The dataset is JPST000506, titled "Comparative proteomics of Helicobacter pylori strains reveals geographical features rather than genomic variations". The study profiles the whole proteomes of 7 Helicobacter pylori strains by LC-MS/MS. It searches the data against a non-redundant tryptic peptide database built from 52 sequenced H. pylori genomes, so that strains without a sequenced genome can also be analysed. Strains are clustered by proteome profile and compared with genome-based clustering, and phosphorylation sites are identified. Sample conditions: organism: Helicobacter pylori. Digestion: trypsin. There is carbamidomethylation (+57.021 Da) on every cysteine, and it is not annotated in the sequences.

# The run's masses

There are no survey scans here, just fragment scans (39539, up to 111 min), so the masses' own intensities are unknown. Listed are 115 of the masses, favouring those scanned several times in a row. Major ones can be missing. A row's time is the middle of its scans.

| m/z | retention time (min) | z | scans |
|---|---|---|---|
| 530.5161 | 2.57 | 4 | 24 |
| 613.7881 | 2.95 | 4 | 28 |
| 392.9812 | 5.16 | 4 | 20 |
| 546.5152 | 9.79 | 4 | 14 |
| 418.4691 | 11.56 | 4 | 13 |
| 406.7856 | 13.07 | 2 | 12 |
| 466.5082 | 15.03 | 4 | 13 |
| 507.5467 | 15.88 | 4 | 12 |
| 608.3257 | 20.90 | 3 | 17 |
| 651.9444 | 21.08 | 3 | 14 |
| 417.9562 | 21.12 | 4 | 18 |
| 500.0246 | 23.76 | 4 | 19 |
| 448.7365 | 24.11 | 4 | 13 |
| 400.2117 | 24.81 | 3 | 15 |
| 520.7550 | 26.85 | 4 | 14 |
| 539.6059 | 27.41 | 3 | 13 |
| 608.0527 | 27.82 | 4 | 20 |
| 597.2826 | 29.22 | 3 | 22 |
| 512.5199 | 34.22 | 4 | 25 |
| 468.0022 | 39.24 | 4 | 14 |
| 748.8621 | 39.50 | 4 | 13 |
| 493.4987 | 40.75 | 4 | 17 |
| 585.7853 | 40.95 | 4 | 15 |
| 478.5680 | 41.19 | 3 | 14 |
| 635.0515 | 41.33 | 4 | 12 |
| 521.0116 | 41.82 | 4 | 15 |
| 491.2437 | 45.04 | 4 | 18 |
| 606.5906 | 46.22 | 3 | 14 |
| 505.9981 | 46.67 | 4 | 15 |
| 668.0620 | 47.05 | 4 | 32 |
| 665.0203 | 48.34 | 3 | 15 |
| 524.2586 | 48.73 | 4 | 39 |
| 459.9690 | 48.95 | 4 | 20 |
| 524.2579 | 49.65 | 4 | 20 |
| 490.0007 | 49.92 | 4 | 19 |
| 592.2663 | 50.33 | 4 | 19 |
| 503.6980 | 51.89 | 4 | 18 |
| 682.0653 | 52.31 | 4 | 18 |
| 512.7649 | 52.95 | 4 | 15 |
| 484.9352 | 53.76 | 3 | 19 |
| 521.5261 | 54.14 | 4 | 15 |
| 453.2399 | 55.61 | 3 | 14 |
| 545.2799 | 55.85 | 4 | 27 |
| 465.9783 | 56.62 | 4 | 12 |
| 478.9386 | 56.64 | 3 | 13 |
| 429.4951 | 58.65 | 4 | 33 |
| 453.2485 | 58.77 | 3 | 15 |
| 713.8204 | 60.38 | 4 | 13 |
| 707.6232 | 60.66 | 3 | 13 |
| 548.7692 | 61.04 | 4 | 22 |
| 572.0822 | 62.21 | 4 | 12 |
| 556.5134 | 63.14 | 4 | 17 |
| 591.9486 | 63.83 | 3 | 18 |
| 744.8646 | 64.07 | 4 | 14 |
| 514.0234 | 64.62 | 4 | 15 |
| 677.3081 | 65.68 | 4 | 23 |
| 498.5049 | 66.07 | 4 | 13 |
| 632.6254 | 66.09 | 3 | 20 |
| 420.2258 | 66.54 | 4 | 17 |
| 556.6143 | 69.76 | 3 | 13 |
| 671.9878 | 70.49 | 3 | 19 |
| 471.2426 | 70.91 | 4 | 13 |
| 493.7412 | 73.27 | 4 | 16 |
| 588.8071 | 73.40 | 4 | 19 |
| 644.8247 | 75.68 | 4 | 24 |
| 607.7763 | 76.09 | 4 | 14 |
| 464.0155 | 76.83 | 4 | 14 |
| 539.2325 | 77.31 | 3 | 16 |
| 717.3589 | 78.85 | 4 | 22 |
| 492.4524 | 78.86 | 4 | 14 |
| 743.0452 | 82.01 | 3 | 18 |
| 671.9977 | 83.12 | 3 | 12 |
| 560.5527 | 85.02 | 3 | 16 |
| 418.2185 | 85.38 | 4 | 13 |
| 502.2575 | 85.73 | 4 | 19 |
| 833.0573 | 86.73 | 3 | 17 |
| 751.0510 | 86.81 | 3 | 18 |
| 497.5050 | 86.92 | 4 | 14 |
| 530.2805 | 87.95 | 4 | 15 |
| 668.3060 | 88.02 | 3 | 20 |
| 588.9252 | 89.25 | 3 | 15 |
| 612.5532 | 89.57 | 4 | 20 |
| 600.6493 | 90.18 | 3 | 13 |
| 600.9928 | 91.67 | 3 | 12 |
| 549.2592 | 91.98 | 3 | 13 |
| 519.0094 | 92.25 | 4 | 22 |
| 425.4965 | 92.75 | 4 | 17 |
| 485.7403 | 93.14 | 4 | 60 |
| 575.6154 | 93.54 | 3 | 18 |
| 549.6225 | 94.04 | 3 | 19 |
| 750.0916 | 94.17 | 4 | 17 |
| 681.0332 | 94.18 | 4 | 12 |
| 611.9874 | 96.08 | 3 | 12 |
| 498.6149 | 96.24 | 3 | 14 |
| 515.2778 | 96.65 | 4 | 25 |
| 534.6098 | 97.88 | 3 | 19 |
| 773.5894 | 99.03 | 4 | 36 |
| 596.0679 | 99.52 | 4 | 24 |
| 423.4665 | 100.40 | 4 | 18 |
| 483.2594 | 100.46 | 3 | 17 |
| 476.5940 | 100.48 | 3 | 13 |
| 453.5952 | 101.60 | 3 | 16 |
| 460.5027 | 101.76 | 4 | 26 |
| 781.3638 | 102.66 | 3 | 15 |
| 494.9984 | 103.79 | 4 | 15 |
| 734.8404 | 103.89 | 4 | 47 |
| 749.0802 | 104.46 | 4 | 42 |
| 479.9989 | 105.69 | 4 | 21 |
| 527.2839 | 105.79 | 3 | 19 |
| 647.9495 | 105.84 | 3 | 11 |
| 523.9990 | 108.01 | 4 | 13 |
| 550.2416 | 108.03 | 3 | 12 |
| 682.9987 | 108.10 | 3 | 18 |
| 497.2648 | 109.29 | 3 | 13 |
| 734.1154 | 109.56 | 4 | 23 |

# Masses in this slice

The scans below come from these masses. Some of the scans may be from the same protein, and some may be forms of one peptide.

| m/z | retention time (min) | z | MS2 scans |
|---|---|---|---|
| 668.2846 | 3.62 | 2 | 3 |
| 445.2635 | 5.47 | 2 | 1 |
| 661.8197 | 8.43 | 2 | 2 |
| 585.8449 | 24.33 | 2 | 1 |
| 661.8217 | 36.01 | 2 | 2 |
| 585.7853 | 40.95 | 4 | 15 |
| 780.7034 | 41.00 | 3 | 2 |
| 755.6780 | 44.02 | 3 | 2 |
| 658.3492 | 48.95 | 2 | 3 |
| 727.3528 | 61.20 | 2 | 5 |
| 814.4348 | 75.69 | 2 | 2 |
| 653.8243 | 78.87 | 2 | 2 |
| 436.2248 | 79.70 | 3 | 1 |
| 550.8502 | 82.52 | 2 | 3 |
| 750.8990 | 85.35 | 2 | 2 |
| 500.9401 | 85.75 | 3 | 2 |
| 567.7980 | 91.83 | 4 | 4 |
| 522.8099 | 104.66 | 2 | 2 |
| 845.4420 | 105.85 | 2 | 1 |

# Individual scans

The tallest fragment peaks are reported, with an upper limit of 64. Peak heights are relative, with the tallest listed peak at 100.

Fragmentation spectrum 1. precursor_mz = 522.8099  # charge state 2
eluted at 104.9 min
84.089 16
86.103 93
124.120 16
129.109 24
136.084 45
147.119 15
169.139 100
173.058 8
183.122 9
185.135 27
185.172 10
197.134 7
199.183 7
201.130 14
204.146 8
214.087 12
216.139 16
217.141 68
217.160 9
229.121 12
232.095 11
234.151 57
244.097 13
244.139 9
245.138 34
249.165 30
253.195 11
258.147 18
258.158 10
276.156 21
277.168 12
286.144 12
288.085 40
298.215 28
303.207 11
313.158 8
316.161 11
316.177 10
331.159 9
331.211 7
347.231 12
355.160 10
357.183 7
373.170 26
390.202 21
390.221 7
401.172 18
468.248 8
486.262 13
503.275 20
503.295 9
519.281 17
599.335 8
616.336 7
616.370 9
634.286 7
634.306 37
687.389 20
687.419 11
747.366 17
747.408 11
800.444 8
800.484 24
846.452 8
Interpreted peaks:
y2	276.156
y3	390.202
y4	503.275
y5	616.370
y6	687.389
y7	800.484
b2	245.138
y2-H2O	258.147
y3-NH3	373.170
y4-NH3	486.262
y5-NH3	599.335
a2	217.141
internal LAL	298.215
internal LNE	357.183
Ranked matches: {"LMLALLNEK": "99%"}
From: Polyprenyl synthetase family protein (F7218_00695, A0A7K1NYJ3)

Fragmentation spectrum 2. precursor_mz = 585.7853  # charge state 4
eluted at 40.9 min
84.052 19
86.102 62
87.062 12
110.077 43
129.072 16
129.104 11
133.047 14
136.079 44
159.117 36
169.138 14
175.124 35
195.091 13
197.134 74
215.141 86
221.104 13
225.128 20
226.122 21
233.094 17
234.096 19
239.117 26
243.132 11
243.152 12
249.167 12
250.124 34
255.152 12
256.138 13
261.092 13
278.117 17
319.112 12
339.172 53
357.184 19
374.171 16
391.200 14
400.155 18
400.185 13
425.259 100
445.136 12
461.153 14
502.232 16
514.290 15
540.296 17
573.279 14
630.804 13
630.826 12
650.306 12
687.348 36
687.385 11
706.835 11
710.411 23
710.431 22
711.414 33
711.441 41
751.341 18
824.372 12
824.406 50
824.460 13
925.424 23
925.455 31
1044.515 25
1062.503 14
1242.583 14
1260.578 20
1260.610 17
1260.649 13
Interpreted peaks:
y3	425.259
y4	540.296
y5	687.348
y6	824.406
y7	925.455
y8	1062.503
y10	1260.610
y10 2+	630.826
b2	243.132
b3	357.184
y8-H2O	1044.515
y9-H2O 2+	573.279
y10-H2O	1242.583
b2-H2O	225.128
b3-H2O	339.172
b4-H2O	502.232
b11-H2O	1260.578
a2	215.141
internal INY	391.200
internal HFD	400.155
immonium Y	136.079
Ranked matches: {"EINYLSVCTPTHTHFDHIR": "99%"}
From: Gfo/Idh/MocA family oxidoreductase (F7218_06600, A0A7K1P1C8)

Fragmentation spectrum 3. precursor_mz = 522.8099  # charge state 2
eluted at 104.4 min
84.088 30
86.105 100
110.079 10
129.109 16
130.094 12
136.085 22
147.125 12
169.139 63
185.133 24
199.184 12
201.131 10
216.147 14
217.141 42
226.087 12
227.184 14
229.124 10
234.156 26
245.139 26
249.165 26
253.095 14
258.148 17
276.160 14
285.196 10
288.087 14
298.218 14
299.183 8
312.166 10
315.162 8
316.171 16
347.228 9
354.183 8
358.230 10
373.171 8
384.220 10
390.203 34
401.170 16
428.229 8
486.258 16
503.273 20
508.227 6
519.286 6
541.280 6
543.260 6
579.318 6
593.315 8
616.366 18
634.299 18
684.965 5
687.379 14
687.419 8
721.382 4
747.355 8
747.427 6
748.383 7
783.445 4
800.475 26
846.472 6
Same precursor as scan 1. Recurring here: scan 1's b2, y2, y3, y4, y5 and y7.
Interpreted peaks:
y2	276.160
y3	390.203
y4	503.273
y5	616.366
y6	687.419
y7	800.475
b2	245.139
b3	358.230
y2-H2O	258.148
y3-NH3	373.171
y4-NH3	486.258
y7-NH3	783.445
a2	217.141
internal LAL	298.218
internal MLA	316.171
Ranked matches: {"LMLALLNEK": "99%"}
From: Polyprenyl synthetase family protein (F7218_00695, A0A7K1NYJ3)

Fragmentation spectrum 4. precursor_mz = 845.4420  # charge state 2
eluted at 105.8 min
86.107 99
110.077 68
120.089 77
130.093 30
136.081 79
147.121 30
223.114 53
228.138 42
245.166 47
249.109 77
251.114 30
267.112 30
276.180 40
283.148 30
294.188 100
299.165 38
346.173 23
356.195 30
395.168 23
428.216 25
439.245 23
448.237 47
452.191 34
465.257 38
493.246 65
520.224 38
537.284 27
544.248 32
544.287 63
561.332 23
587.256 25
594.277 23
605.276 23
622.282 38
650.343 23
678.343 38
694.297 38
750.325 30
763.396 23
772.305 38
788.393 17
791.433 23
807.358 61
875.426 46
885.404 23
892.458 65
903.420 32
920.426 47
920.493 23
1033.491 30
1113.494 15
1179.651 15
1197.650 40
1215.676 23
Interpreted peaks:
y2	294.188
y4	544.287
y10	1197.650
b2	228.138
b3	356.195
b4	493.246
b5	622.282
b6	750.325
b7	807.358
b8	920.426
y10-H2O	1179.651
b5-NH3	605.276
b7-H2O 2+	395.168
b8-NH3	903.420
b11-H2O	1215.676
b13-H2O 2+	763.396
a4	465.257
a8	892.458
internal QGL	299.165
internal EQGL	428.216
internal HEQG	452.191
Ranked matches: {"LNQHEQGLLISYFK": "99%"}
From: a variant or close relative of Polyprenyl synthetase family protein (F7218_00695, A0A7K1NYJ3)

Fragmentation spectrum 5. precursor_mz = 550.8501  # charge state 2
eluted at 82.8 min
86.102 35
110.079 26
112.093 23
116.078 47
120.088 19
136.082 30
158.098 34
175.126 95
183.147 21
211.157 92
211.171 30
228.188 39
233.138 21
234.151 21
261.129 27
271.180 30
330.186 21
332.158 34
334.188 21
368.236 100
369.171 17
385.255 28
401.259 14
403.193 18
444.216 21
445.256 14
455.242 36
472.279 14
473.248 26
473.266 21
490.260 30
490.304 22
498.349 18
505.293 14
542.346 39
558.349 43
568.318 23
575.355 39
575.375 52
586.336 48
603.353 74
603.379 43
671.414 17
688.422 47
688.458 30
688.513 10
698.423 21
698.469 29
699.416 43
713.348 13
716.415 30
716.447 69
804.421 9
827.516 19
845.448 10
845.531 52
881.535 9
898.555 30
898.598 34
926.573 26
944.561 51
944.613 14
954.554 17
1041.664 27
Interpreted peaks:
y3	385.255
y4	498.349
y6	698.469
y7	845.531
y8	944.613
b4	490.260
b5	603.353
b6	716.447
b8	926.573
y1-NH3	158.098
y2-NH3	271.180
y3-NH3	368.236
y7-H2O	827.516
b4-H2O	472.279
b4-NH3	473.248
b5-NH3	586.336
b6-H2O	698.423
b6-NH3	699.416
a2	228.188
a5	575.375
a6	688.458
a8	898.598
p-NH3 2+	542.346
Ranked matches: {"RVFSLLPLR": "99%"}
From: Gfo/Idh/MocA family oxidoreductase (F7218_06600, A0A7K1P1C8)

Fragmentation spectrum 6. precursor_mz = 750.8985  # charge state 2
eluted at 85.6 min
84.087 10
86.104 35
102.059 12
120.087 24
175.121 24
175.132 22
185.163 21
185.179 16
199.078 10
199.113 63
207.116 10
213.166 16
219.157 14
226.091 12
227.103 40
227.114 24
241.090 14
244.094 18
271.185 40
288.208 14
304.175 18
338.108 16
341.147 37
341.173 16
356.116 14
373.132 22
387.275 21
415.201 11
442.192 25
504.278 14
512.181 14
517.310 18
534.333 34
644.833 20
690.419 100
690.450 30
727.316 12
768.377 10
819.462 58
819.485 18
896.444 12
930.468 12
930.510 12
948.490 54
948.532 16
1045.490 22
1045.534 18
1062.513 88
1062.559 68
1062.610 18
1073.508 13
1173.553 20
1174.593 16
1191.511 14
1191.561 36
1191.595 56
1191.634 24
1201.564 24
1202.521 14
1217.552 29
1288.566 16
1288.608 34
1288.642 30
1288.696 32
Interpreted peaks:
y1	175.121
y2	288.208
y3	387.275
y4	534.333
y6	690.419
y7	819.462
y8	948.532
y9	1062.559
y10	1191.595
y11	1288.642
y11 2+	644.833
b2	213.166
y2-NH3	271.185
y4-NH3	517.310
y8-H2O	930.510
y9-NH3	1045.534
y10-H2O	1173.553
y10-NH3	1174.593
a2	185.163
internal PEN	341.147
internal ENE	373.132
Ranked matches: {"VLPENEEGVFVIR": "99%"}
From: Acyl-CoA thioesterase YbgC (ybgC, P94842)

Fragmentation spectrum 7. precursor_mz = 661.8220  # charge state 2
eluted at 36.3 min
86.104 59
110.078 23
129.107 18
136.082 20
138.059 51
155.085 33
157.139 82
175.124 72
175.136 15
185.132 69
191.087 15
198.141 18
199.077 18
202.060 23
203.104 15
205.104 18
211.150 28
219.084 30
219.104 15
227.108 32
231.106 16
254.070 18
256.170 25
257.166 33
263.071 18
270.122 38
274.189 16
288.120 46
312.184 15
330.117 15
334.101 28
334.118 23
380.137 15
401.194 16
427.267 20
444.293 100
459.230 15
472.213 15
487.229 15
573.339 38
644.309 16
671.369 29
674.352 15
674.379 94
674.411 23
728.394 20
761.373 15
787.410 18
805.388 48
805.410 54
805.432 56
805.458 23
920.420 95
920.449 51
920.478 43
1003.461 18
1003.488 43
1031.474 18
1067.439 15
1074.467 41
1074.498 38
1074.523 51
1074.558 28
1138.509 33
Interpreted peaks:
y1	175.124
y2	274.189
y4	444.293
y5	573.339
y6	674.379
y7	805.432
y8	920.449
y10	1138.509
b2	185.132
b3	256.170
y2-NH3	257.166
y4-NH3	427.267
y7-H2O	787.410
y9-CH4SO	1003.488
y10-CH4SO	1074.523
b10-H2O	1031.474
a2	157.139
internal TEG	288.120
Ranked matches: {"AIAM[Oxidation]DMTEGLVR": "99%"}
From: ATP synthase subunit beta (atpD, Q9ZK81)

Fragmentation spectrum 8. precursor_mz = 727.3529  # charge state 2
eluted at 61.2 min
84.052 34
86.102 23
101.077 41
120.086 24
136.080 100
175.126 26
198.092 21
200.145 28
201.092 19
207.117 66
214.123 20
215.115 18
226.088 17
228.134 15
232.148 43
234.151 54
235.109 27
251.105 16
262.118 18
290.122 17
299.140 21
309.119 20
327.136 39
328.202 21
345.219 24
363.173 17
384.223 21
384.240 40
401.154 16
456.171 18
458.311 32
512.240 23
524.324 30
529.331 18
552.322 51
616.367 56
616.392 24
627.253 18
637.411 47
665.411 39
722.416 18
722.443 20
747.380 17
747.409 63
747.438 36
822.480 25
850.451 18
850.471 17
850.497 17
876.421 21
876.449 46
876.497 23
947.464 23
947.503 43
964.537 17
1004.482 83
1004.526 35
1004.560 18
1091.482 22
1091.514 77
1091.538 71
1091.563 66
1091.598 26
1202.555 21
Interpreted peaks:
y1	175.126
y2	232.148
y3	345.219
y4	458.311
y5	529.331
y6	616.367
y7	747.409
y8	876.449
y9	947.503
y10	1004.526
y11	1091.563
b2	235.109
b3	363.173
y2-NH3	215.115
y3-NH3	328.202
y12-NH3	1202.555
b11-H2O	1091.482
a1	136.080
a2	207.117
internal MSA	290.122
Ranked matches: {"YAQSGAEMSALLGR": "99%"}
From: ATP synthase subunit beta (atpD, Q9ZK81)

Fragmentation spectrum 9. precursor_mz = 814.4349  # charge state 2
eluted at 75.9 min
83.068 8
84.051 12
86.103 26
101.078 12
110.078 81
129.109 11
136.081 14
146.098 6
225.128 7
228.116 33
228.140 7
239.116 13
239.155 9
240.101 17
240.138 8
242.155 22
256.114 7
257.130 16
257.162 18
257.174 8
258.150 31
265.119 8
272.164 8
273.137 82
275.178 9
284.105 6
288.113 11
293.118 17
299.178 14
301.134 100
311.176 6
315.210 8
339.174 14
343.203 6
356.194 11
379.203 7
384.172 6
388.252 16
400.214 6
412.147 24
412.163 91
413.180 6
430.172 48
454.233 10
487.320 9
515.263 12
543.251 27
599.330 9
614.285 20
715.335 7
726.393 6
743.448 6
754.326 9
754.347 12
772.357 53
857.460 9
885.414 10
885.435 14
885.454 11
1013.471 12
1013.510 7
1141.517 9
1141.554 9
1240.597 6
Interpreted peaks:
y2	275.178
y3	388.252
y4	487.320
y6	743.448
b2	301.134
b3	430.172
b4	543.251
b5	614.285
b6	715.335
b7	772.357
b8	885.454
b9	1013.510
b10	1141.554
b11	1240.597
y2-H2O	257.162
y2-NH3	258.150
y6-NH3	726.393
b3-H2O	412.163
b7-H2O	754.347
a2	273.137
a4	515.263
internal QQV	356.194
internal TGIQ	400.214
Ranked matches: {"HYEIATGIQQVLQK": "99%"}
From: ATP synthase subunit beta (atpD, Q9ZK81)

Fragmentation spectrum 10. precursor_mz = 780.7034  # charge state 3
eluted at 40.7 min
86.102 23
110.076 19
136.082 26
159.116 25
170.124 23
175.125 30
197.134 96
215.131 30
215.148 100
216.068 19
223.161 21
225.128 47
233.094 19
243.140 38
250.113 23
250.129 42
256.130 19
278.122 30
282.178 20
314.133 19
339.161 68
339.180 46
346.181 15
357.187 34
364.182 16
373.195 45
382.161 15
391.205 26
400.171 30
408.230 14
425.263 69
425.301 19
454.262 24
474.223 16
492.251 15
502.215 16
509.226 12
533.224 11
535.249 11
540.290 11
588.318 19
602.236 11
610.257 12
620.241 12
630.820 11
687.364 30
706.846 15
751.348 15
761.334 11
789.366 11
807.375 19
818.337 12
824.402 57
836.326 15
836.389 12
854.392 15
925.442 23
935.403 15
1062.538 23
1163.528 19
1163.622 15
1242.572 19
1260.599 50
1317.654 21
Same neutral mass as scan 2, at another charge and at about the same time. The peaks in common include that scan's b3, y3, y4, y5, y6, y7, y10 and y10 2+.
Interpreted peaks:
y1	175.125
y3	425.263
y4	540.290
y5	687.364
y6	824.402
y7	925.442
y8	1062.538
y9	1163.528
y10	1260.599
y10 2+	630.820
y12 2+	761.334
y14 2+	854.392
b2	243.140
b3	357.187
y3-NH3	408.230
y6-NH3	807.375
y10-H2O	1242.572
b2-H2O	225.128
b3-H2O	339.161
b4-H2O	502.215
a2	215.131
internal YLS-H2O	346.181
internal YLS	364.182
internal INY	391.205
Ranked matches: {"EINYLSVCTPTHTHFDHIR": "99%"}
From: Gfo/Idh/MocA family oxidoreductase (F7218_06600, A0A7K1P1C8)

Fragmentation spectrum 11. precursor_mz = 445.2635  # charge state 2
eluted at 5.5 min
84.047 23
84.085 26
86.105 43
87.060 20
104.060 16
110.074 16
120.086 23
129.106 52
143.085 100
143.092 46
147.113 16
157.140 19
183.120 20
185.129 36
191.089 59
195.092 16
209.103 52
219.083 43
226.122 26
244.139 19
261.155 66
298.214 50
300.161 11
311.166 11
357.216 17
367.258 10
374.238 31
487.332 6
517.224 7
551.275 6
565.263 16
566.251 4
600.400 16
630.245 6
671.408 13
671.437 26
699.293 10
Interpreted peaks:
y1	147.113
y2	261.155
y3	374.238
y4	487.332
y5	600.400
y6	671.437
b2	219.083
y2-NH3	244.139
y3-NH3	357.216
a2	191.089
internal AIL	298.214
Ranked matches: {"SMAILLNK": "99%"}
From: Polyprenyl synthetase family protein (F7218_00695, A0A7K1NYJ3)

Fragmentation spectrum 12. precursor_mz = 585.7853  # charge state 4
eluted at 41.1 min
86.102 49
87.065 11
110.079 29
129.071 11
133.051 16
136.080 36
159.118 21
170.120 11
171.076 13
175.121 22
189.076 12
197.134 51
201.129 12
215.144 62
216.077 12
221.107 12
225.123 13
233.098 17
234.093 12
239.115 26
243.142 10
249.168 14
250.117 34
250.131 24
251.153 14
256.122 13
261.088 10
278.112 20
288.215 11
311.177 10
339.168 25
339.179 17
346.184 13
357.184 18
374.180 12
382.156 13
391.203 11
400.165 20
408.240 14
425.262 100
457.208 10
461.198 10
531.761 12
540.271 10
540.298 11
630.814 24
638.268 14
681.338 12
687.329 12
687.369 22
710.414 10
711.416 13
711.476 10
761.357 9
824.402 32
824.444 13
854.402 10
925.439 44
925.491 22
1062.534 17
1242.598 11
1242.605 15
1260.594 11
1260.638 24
Same precursor as scan 2 and at about the same time. Recurring here: scan 2's b3, y3, y4, y6, y7, y10 and y10 2+.
Interpreted peaks:
y1	175.121
y2	288.215
y3	425.262
y4	540.298
y5	687.369
y6	824.402
y7	925.439
y8	1062.534
y8 2+	531.761
y10	1260.638
y10 2+	630.814
y11 2+	681.338
y12 2+	761.357
y14 2+	854.402
b2	243.142
b3	357.184
y3-NH3	408.240
y10-H2O	1242.605
b2-H2O	225.123
b3-H2O	339.168
b11-H2O	1260.594
a2	215.144
internal TH-H2O	221.107
internal TH	239.115
internal NY-CO	250.117
internal HI	251.153
internal NY	278.112
internal INY	391.203
internal HFD	400.165
Ranked matches: {"EINYLSVCTPTHTHFDHIR": "99%"}
From: Gfo/Idh/MocA family oxidoreductase (F7218_06600, A0A7K1P1C8)

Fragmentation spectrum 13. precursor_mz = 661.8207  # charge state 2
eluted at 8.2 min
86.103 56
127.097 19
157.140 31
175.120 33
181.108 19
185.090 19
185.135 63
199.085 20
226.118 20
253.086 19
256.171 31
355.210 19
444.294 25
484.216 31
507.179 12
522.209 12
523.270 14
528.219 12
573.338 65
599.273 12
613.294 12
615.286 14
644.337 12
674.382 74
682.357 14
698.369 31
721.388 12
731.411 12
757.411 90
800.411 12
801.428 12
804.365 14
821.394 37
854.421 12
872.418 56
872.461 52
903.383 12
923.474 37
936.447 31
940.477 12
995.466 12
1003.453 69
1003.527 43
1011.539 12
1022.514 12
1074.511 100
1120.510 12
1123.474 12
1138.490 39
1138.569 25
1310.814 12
The same precursor as scan 7, but 28 min earlier. A modification may sit on another residue here, which would move the fragments between the two sites. The peaks in common include that scan's b2, b3, y1, y4, y5, y6 and y10.
Interpreted peaks:
y1	175.120
y4	444.294
y5	573.338
y6	674.382
y7	821.394
y8	936.447
y10	1138.490
b2	185.135
b3	256.171
y7-CH4SO	757.411
y7-NH3	804.365
y8-CH4SO	872.461
y10-H2O	1120.510
b5-H2O	484.216
Ranked matches: {"AIAMDM[Oxidation]TEGLVR": "99%"}
From: ATP synthase subunit beta (atpD, Q9ZK81)

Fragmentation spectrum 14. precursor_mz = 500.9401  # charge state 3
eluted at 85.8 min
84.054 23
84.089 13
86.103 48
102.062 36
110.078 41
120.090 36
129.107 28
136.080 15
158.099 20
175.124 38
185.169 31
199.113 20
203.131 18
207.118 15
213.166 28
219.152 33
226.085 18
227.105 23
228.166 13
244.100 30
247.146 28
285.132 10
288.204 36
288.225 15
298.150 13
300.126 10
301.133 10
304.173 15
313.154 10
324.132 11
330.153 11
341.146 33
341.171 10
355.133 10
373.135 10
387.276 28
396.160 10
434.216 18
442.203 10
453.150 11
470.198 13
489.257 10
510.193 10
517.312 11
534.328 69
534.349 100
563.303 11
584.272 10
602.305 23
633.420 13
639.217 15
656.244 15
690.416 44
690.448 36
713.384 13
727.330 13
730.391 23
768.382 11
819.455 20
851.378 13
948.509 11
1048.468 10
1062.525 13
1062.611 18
Same neutral mass as scan 6, in a different charge state and at about the same time. Recurring here: scan 6's b2, y1, y2, y3, y6 and y7.
Interpreted peaks:
y1	175.124
y2	288.204
y3	387.276
y4	534.349
y5	633.420
y6	690.416
y7	819.455
y8	948.509
y9	1062.525
b2	213.166
y1-NH3	158.099
y4-NH3	517.312
b8-NH3	851.378
a2	185.169
internal GVF	304.173
internal PEN	341.146
internal ENE-H2O	355.133
internal ENE	373.135
internal PENE	470.198
Ranked matches: {"VLPENEEGVFVIR": "99%"}
From: Acyl-CoA thioesterase YbgC (ybgC, P94842)

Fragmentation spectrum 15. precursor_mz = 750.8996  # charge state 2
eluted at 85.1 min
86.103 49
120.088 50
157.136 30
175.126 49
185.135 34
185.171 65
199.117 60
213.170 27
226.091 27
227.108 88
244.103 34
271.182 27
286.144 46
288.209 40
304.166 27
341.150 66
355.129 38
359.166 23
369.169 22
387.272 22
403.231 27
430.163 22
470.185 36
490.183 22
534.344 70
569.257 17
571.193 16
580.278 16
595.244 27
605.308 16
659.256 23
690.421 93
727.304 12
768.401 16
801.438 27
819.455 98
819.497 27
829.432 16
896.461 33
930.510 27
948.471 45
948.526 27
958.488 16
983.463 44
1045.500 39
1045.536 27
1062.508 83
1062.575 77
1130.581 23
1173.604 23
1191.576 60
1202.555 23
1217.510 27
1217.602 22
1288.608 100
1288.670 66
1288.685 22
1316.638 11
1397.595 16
Same precursor as scan 6. Shared peaks include scan 6's y3, y4, y6, y7, y8, y9, y10 and y11.
Interpreted peaks:
y1	175.126
y2	288.209
y3	387.272
y4	534.344
y6	690.421
y7	819.455
y8	948.526
y9	1062.575
y10	1191.576
y11	1288.670
y2-NH3	271.182
y7-H2O	801.438
y8-H2O	930.510
y9-NH3	1045.536
y10-H2O	1173.604
a2	185.171
internal EGV	286.144
internal GVF	304.166
internal PEN	341.150
internal GVFV	403.231
internal NEEG	430.163
internal PENE	470.185
Ranked matches: {"VLPENEEGVFVIR": "99%"}
From: Acyl-CoA thioesterase YbgC (ybgC, P94842)

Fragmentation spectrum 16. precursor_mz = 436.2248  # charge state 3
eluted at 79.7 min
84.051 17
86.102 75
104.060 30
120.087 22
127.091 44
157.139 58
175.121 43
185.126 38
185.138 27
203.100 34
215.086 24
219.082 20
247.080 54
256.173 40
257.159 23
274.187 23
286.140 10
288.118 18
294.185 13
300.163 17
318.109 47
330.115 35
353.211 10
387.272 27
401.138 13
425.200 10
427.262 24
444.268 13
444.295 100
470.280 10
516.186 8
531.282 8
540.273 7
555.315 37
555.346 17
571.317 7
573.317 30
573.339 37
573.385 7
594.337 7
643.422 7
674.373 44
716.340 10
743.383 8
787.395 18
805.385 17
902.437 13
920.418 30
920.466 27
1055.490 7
Against scan 13, this peptide measures about 15.97 Da lighter. Recurring here: that scan's b3, y1, y4, y5 and y6. Moved by the same mass: that scan's y8 to 920.466.
Interpreted peaks:
y1	175.121
y2	274.187
y3	387.272
y4	444.295
y5	573.339
y6	674.373
y8	920.466
b2	185.126
b3	256.173
b9	920.418
y2-NH3	257.159
y4-NH3	427.262
y5-H2O	555.315
y7-H2O	787.395
y8-H2O	902.437
a2	157.139
internal MD-CO	219.082
internal MD	247.080
internal TEG	288.118
internal AMD	318.109
Ranked matches: {"AIAMDMTEGLVR": "99%"}
From: ATP synthase subunit beta (atpD, Q9ZK81)

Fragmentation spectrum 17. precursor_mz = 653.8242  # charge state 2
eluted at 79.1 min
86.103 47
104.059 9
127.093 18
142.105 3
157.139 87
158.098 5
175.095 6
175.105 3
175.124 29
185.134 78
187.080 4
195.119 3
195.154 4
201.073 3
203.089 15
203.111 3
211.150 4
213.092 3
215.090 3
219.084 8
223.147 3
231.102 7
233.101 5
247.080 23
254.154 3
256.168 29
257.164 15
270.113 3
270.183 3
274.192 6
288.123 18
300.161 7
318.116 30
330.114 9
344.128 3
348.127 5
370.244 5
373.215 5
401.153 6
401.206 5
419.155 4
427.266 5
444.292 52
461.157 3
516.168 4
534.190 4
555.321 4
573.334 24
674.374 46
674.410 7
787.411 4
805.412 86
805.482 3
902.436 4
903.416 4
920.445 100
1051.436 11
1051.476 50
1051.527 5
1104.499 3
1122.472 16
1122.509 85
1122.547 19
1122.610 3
The same neutral mass as scan 16, at another charge. The peaks in common include scan 16's b3, y1, y2, y4, y5, y6 and y8.
Interpreted peaks:
y1	175.124
y2	274.192
y4	444.292
y5	573.334
y6	674.374
y7	805.412
y8	920.445
y9	1051.476
y10	1122.547
b2	185.134
b3	256.168
y1-NH3	158.098
y2-NH3	257.164
y3-NH3	370.244
y4-NH3	427.266
y5-H2O	555.321
y7-H2O	787.411
y8-H2O	902.436
y8-NH3	903.416
y10-H2O	1104.499
a2	157.139
internal AM	203.089
internal TE	231.102
internal TEG-H2O	270.113
internal GLV	270.183
internal TEG	288.123
internal AMD	318.116
internal DMT-H2O	330.114
internal DMT	348.127
internal TEGL	401.206
internal MTEG	419.155
Ranked matches: {"AIAMDMTEGLVR": "99%"}
From: ATP synthase subunit beta (atpD, Q9ZK81)

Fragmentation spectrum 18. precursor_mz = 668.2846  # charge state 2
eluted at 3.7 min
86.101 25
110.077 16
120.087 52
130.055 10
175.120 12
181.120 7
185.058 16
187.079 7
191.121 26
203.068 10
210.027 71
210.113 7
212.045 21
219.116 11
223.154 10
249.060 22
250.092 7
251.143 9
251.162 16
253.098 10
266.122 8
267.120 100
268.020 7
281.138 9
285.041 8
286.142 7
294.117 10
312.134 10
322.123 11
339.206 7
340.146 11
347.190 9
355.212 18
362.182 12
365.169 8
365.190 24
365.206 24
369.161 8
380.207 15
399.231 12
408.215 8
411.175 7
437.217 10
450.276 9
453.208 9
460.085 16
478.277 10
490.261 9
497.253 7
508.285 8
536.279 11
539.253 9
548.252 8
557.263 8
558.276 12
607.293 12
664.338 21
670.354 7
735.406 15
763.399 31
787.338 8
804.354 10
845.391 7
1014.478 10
Interpreted peaks: nothing assigned
Ranked matches: no confident match

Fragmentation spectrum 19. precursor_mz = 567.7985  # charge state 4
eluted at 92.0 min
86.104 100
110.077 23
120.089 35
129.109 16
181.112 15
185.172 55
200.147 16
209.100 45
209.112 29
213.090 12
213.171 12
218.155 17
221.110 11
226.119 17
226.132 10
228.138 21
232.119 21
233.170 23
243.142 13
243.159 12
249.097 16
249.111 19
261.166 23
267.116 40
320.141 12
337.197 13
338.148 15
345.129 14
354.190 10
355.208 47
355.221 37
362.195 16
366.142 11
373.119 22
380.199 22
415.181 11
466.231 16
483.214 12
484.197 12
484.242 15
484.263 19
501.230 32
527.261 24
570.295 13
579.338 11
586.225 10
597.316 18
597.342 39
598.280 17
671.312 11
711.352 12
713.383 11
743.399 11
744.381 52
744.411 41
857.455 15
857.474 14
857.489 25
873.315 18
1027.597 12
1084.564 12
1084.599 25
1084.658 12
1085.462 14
Interpreted peaks:
y2	218.155
y3	355.208
y4	484.242
y5	597.342
y6	744.411
y7	857.489
y9	1027.597
y10	1084.599
b6	713.383
b9	1085.462
y3-H2O	337.197
y4-H2O	466.231
y5-H2O	579.338
a2	185.172
internal GGI	228.138
internal EHA-H2O	320.141
internal EHA	338.148
internal PDC	373.119
internal LEH	380.199
internal NKEE	501.230
internal FLEH	527.261
internal PDCVGG	586.225
Ranked matches: {"VINKEEPDCVGGILFLEHAK": "99%"}
From: Gfo/Idh/MocA family oxidoreductase (F7218_06600, A0A7K1P1C8)

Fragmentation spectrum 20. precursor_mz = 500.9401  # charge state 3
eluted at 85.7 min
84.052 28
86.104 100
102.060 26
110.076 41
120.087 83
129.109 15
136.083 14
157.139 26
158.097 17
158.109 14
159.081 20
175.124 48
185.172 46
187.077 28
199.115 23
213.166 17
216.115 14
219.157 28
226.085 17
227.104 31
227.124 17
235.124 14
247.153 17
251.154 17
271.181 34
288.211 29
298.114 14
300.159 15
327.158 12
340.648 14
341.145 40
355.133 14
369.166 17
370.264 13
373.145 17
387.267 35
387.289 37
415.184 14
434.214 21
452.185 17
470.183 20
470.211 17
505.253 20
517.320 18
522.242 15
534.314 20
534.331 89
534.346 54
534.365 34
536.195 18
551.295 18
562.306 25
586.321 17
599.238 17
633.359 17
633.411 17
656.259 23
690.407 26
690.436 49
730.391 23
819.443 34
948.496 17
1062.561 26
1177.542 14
The same precursor as scan 14 and at about the same time. Shared peaks include that scan's b2, y1, y2, y3, y4, y5, y7 and y8.
Interpreted peaks:
y1	175.124
y2	288.211
y3	387.267
y4	534.346
y5	633.411
y6	690.436
y7	819.443
y8	948.496
y9	1062.561
b2	213.166
y1-NH3	158.097
y2-NH3	271.181
y4-NH3	517.320
a2	185.172
internal PEN	341.145
internal EEGV	415.184
internal PENEE	599.238
internal PENEEG	656.259
Ranked matches: {"VLPENEEGVFVIR": "99%"}
From: Acyl-CoA thioesterase YbgC (ybgC, P94842)

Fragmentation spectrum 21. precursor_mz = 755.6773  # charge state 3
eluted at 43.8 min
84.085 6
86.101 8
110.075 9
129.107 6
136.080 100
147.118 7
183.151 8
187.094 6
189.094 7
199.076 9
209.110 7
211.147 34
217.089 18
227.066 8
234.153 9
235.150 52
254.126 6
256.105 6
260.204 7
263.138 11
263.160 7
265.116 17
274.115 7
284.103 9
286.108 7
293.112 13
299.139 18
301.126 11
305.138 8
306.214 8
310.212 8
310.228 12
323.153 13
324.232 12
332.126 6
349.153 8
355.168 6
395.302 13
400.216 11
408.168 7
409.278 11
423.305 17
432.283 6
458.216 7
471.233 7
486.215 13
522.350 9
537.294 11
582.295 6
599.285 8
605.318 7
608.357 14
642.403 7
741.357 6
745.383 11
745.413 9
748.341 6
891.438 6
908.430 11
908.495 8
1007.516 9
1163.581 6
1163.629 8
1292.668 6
Interpreted peaks:
y1	147.118
y2	260.204
y4	537.294
y5	608.357
y6	745.413
y7	908.495
y8	1007.516
y10	1163.629
y10 2+	582.295
y11	1292.668
b2	263.138
y1-H2O	129.107
y7-NH3	891.438
a2	235.150
internal HAN	323.153
internal ANY	349.153
internal VYHA	471.233
internal YHAN	486.215
immonium H	110.075
Ranked matches: {"VYYEDTDSEGVVYHANYLK": "99%"}
From: Acyl-CoA thioesterase YbgC (ybgC, P94842)

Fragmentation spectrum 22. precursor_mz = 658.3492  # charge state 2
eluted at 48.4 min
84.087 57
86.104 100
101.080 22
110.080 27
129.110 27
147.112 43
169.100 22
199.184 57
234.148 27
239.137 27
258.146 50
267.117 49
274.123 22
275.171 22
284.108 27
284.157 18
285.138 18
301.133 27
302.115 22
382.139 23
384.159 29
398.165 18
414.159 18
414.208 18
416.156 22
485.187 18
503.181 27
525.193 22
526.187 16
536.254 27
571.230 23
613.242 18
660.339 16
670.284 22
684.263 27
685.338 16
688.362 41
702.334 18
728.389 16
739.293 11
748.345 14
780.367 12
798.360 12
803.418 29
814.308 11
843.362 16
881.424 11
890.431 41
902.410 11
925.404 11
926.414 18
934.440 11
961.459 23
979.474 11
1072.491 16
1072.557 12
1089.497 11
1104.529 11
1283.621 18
Interpreted peaks: nothing assigned
Ranked matches: unassigned

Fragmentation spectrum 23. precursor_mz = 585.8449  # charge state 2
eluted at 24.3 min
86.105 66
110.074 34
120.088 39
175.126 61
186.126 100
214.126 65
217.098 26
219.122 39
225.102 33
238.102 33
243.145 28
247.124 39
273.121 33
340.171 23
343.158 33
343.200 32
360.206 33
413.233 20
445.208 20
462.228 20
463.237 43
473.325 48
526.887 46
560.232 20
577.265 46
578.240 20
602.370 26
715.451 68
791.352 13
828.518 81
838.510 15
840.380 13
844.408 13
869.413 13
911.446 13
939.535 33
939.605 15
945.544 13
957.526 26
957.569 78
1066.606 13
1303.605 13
Interpreted peaks:
y1	175.126
y4	473.325
y5	602.370
y6	715.451
y7	828.518
y8	957.569
b2	214.126
b3	343.158
y3-NH3	343.200
y8-H2O	939.535
a2	186.126
Ranked matches: {"NVELLELGKR": "99%"}
From: Na(+)/H(+) antiporter NhaA (nhaA, Q9ZJ68)

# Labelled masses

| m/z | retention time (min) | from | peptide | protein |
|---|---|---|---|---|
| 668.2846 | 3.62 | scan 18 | unknown | - |
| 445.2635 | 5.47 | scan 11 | SMAILLNK | Polyprenyl synthetase family protein (A0A7K1NYJ3) |
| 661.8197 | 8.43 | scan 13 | AIAMDM[Oxidation]TEGLVR | atpD |
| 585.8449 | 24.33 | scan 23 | NVELLELGKR | nhaA |
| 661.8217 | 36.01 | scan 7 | AIAM[Oxidation]DMTEGLVR | atpD |
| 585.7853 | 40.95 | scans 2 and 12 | EINYLSVCTPTHTHFDHIR | Gfo/Idh/MocA family oxidoreductase (A0A7K1P1C8) |
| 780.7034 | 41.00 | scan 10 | EINYLSVCTPTHTHFDHIR | Gfo/Idh/MocA family oxidoreductase (A0A7K1P1C8) |
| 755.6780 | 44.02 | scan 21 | VYYEDTDSEGVVYHANYLK | ybgC |
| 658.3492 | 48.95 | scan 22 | unknown | - |
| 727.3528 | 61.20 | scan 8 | YAQSGAEMSALLGR | atpD |
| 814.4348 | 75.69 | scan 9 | HYEIATGIQQVLQK | atpD |
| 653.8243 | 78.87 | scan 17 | AIAMDMTEGLVR | atpD |
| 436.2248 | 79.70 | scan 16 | AIAMDMTEGLVR | atpD |
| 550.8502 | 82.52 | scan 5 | RVFSLLPLR | Gfo/Idh/MocA family oxidoreductase (A0A7K1P1C8) |
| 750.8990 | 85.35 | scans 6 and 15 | VLPENEEGVFVIR | ybgC |
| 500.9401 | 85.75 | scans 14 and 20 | VLPENEEGVFVIR | ybgC |
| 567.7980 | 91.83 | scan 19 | VINKEEPDCVGGILFLEHAK | Gfo/Idh/MocA family oxidoreductase (A0A7K1P1C8) |
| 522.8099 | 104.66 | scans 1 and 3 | LMLALLNEK | Polyprenyl synthetase family protein (A0A7K1NYJ3) |
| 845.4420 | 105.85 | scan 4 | LNQHEQGLLISYFK | a variant or close relative of Polyprenyl synthetase family protein (A0A7K1NYJ3) |

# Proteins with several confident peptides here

- Scans 1, 3, 4 and 11: 3 peptides of Polyprenyl synthetase family protein (F7218_00695, A0A7K1NYJ3) or of its close relatives.
- Scans 2, 5, 10, 12 and 19: 3 peptides of Gfo/Idh/MocA family oxidoreductase (F7218_06600, A0A7K1P1C8). These scans cover residues 69-87, 122-130 and 205-224 of its 315 residues.
- Scans 6, 14, 15, 20 and 21: 2 peptides of Acyl-CoA thioesterase YbgC (ybgC, P94842). These scans cover residues 5-23 and 38-50 of its 133 residues.
- Scans 7, 8, 9, 13, 16 and 17: 3 peptides of ATP synthase subunit beta (atpD, Q9ZK81). These scans cover residues 59-70, 254-267 and 360-373 of its 469 residues.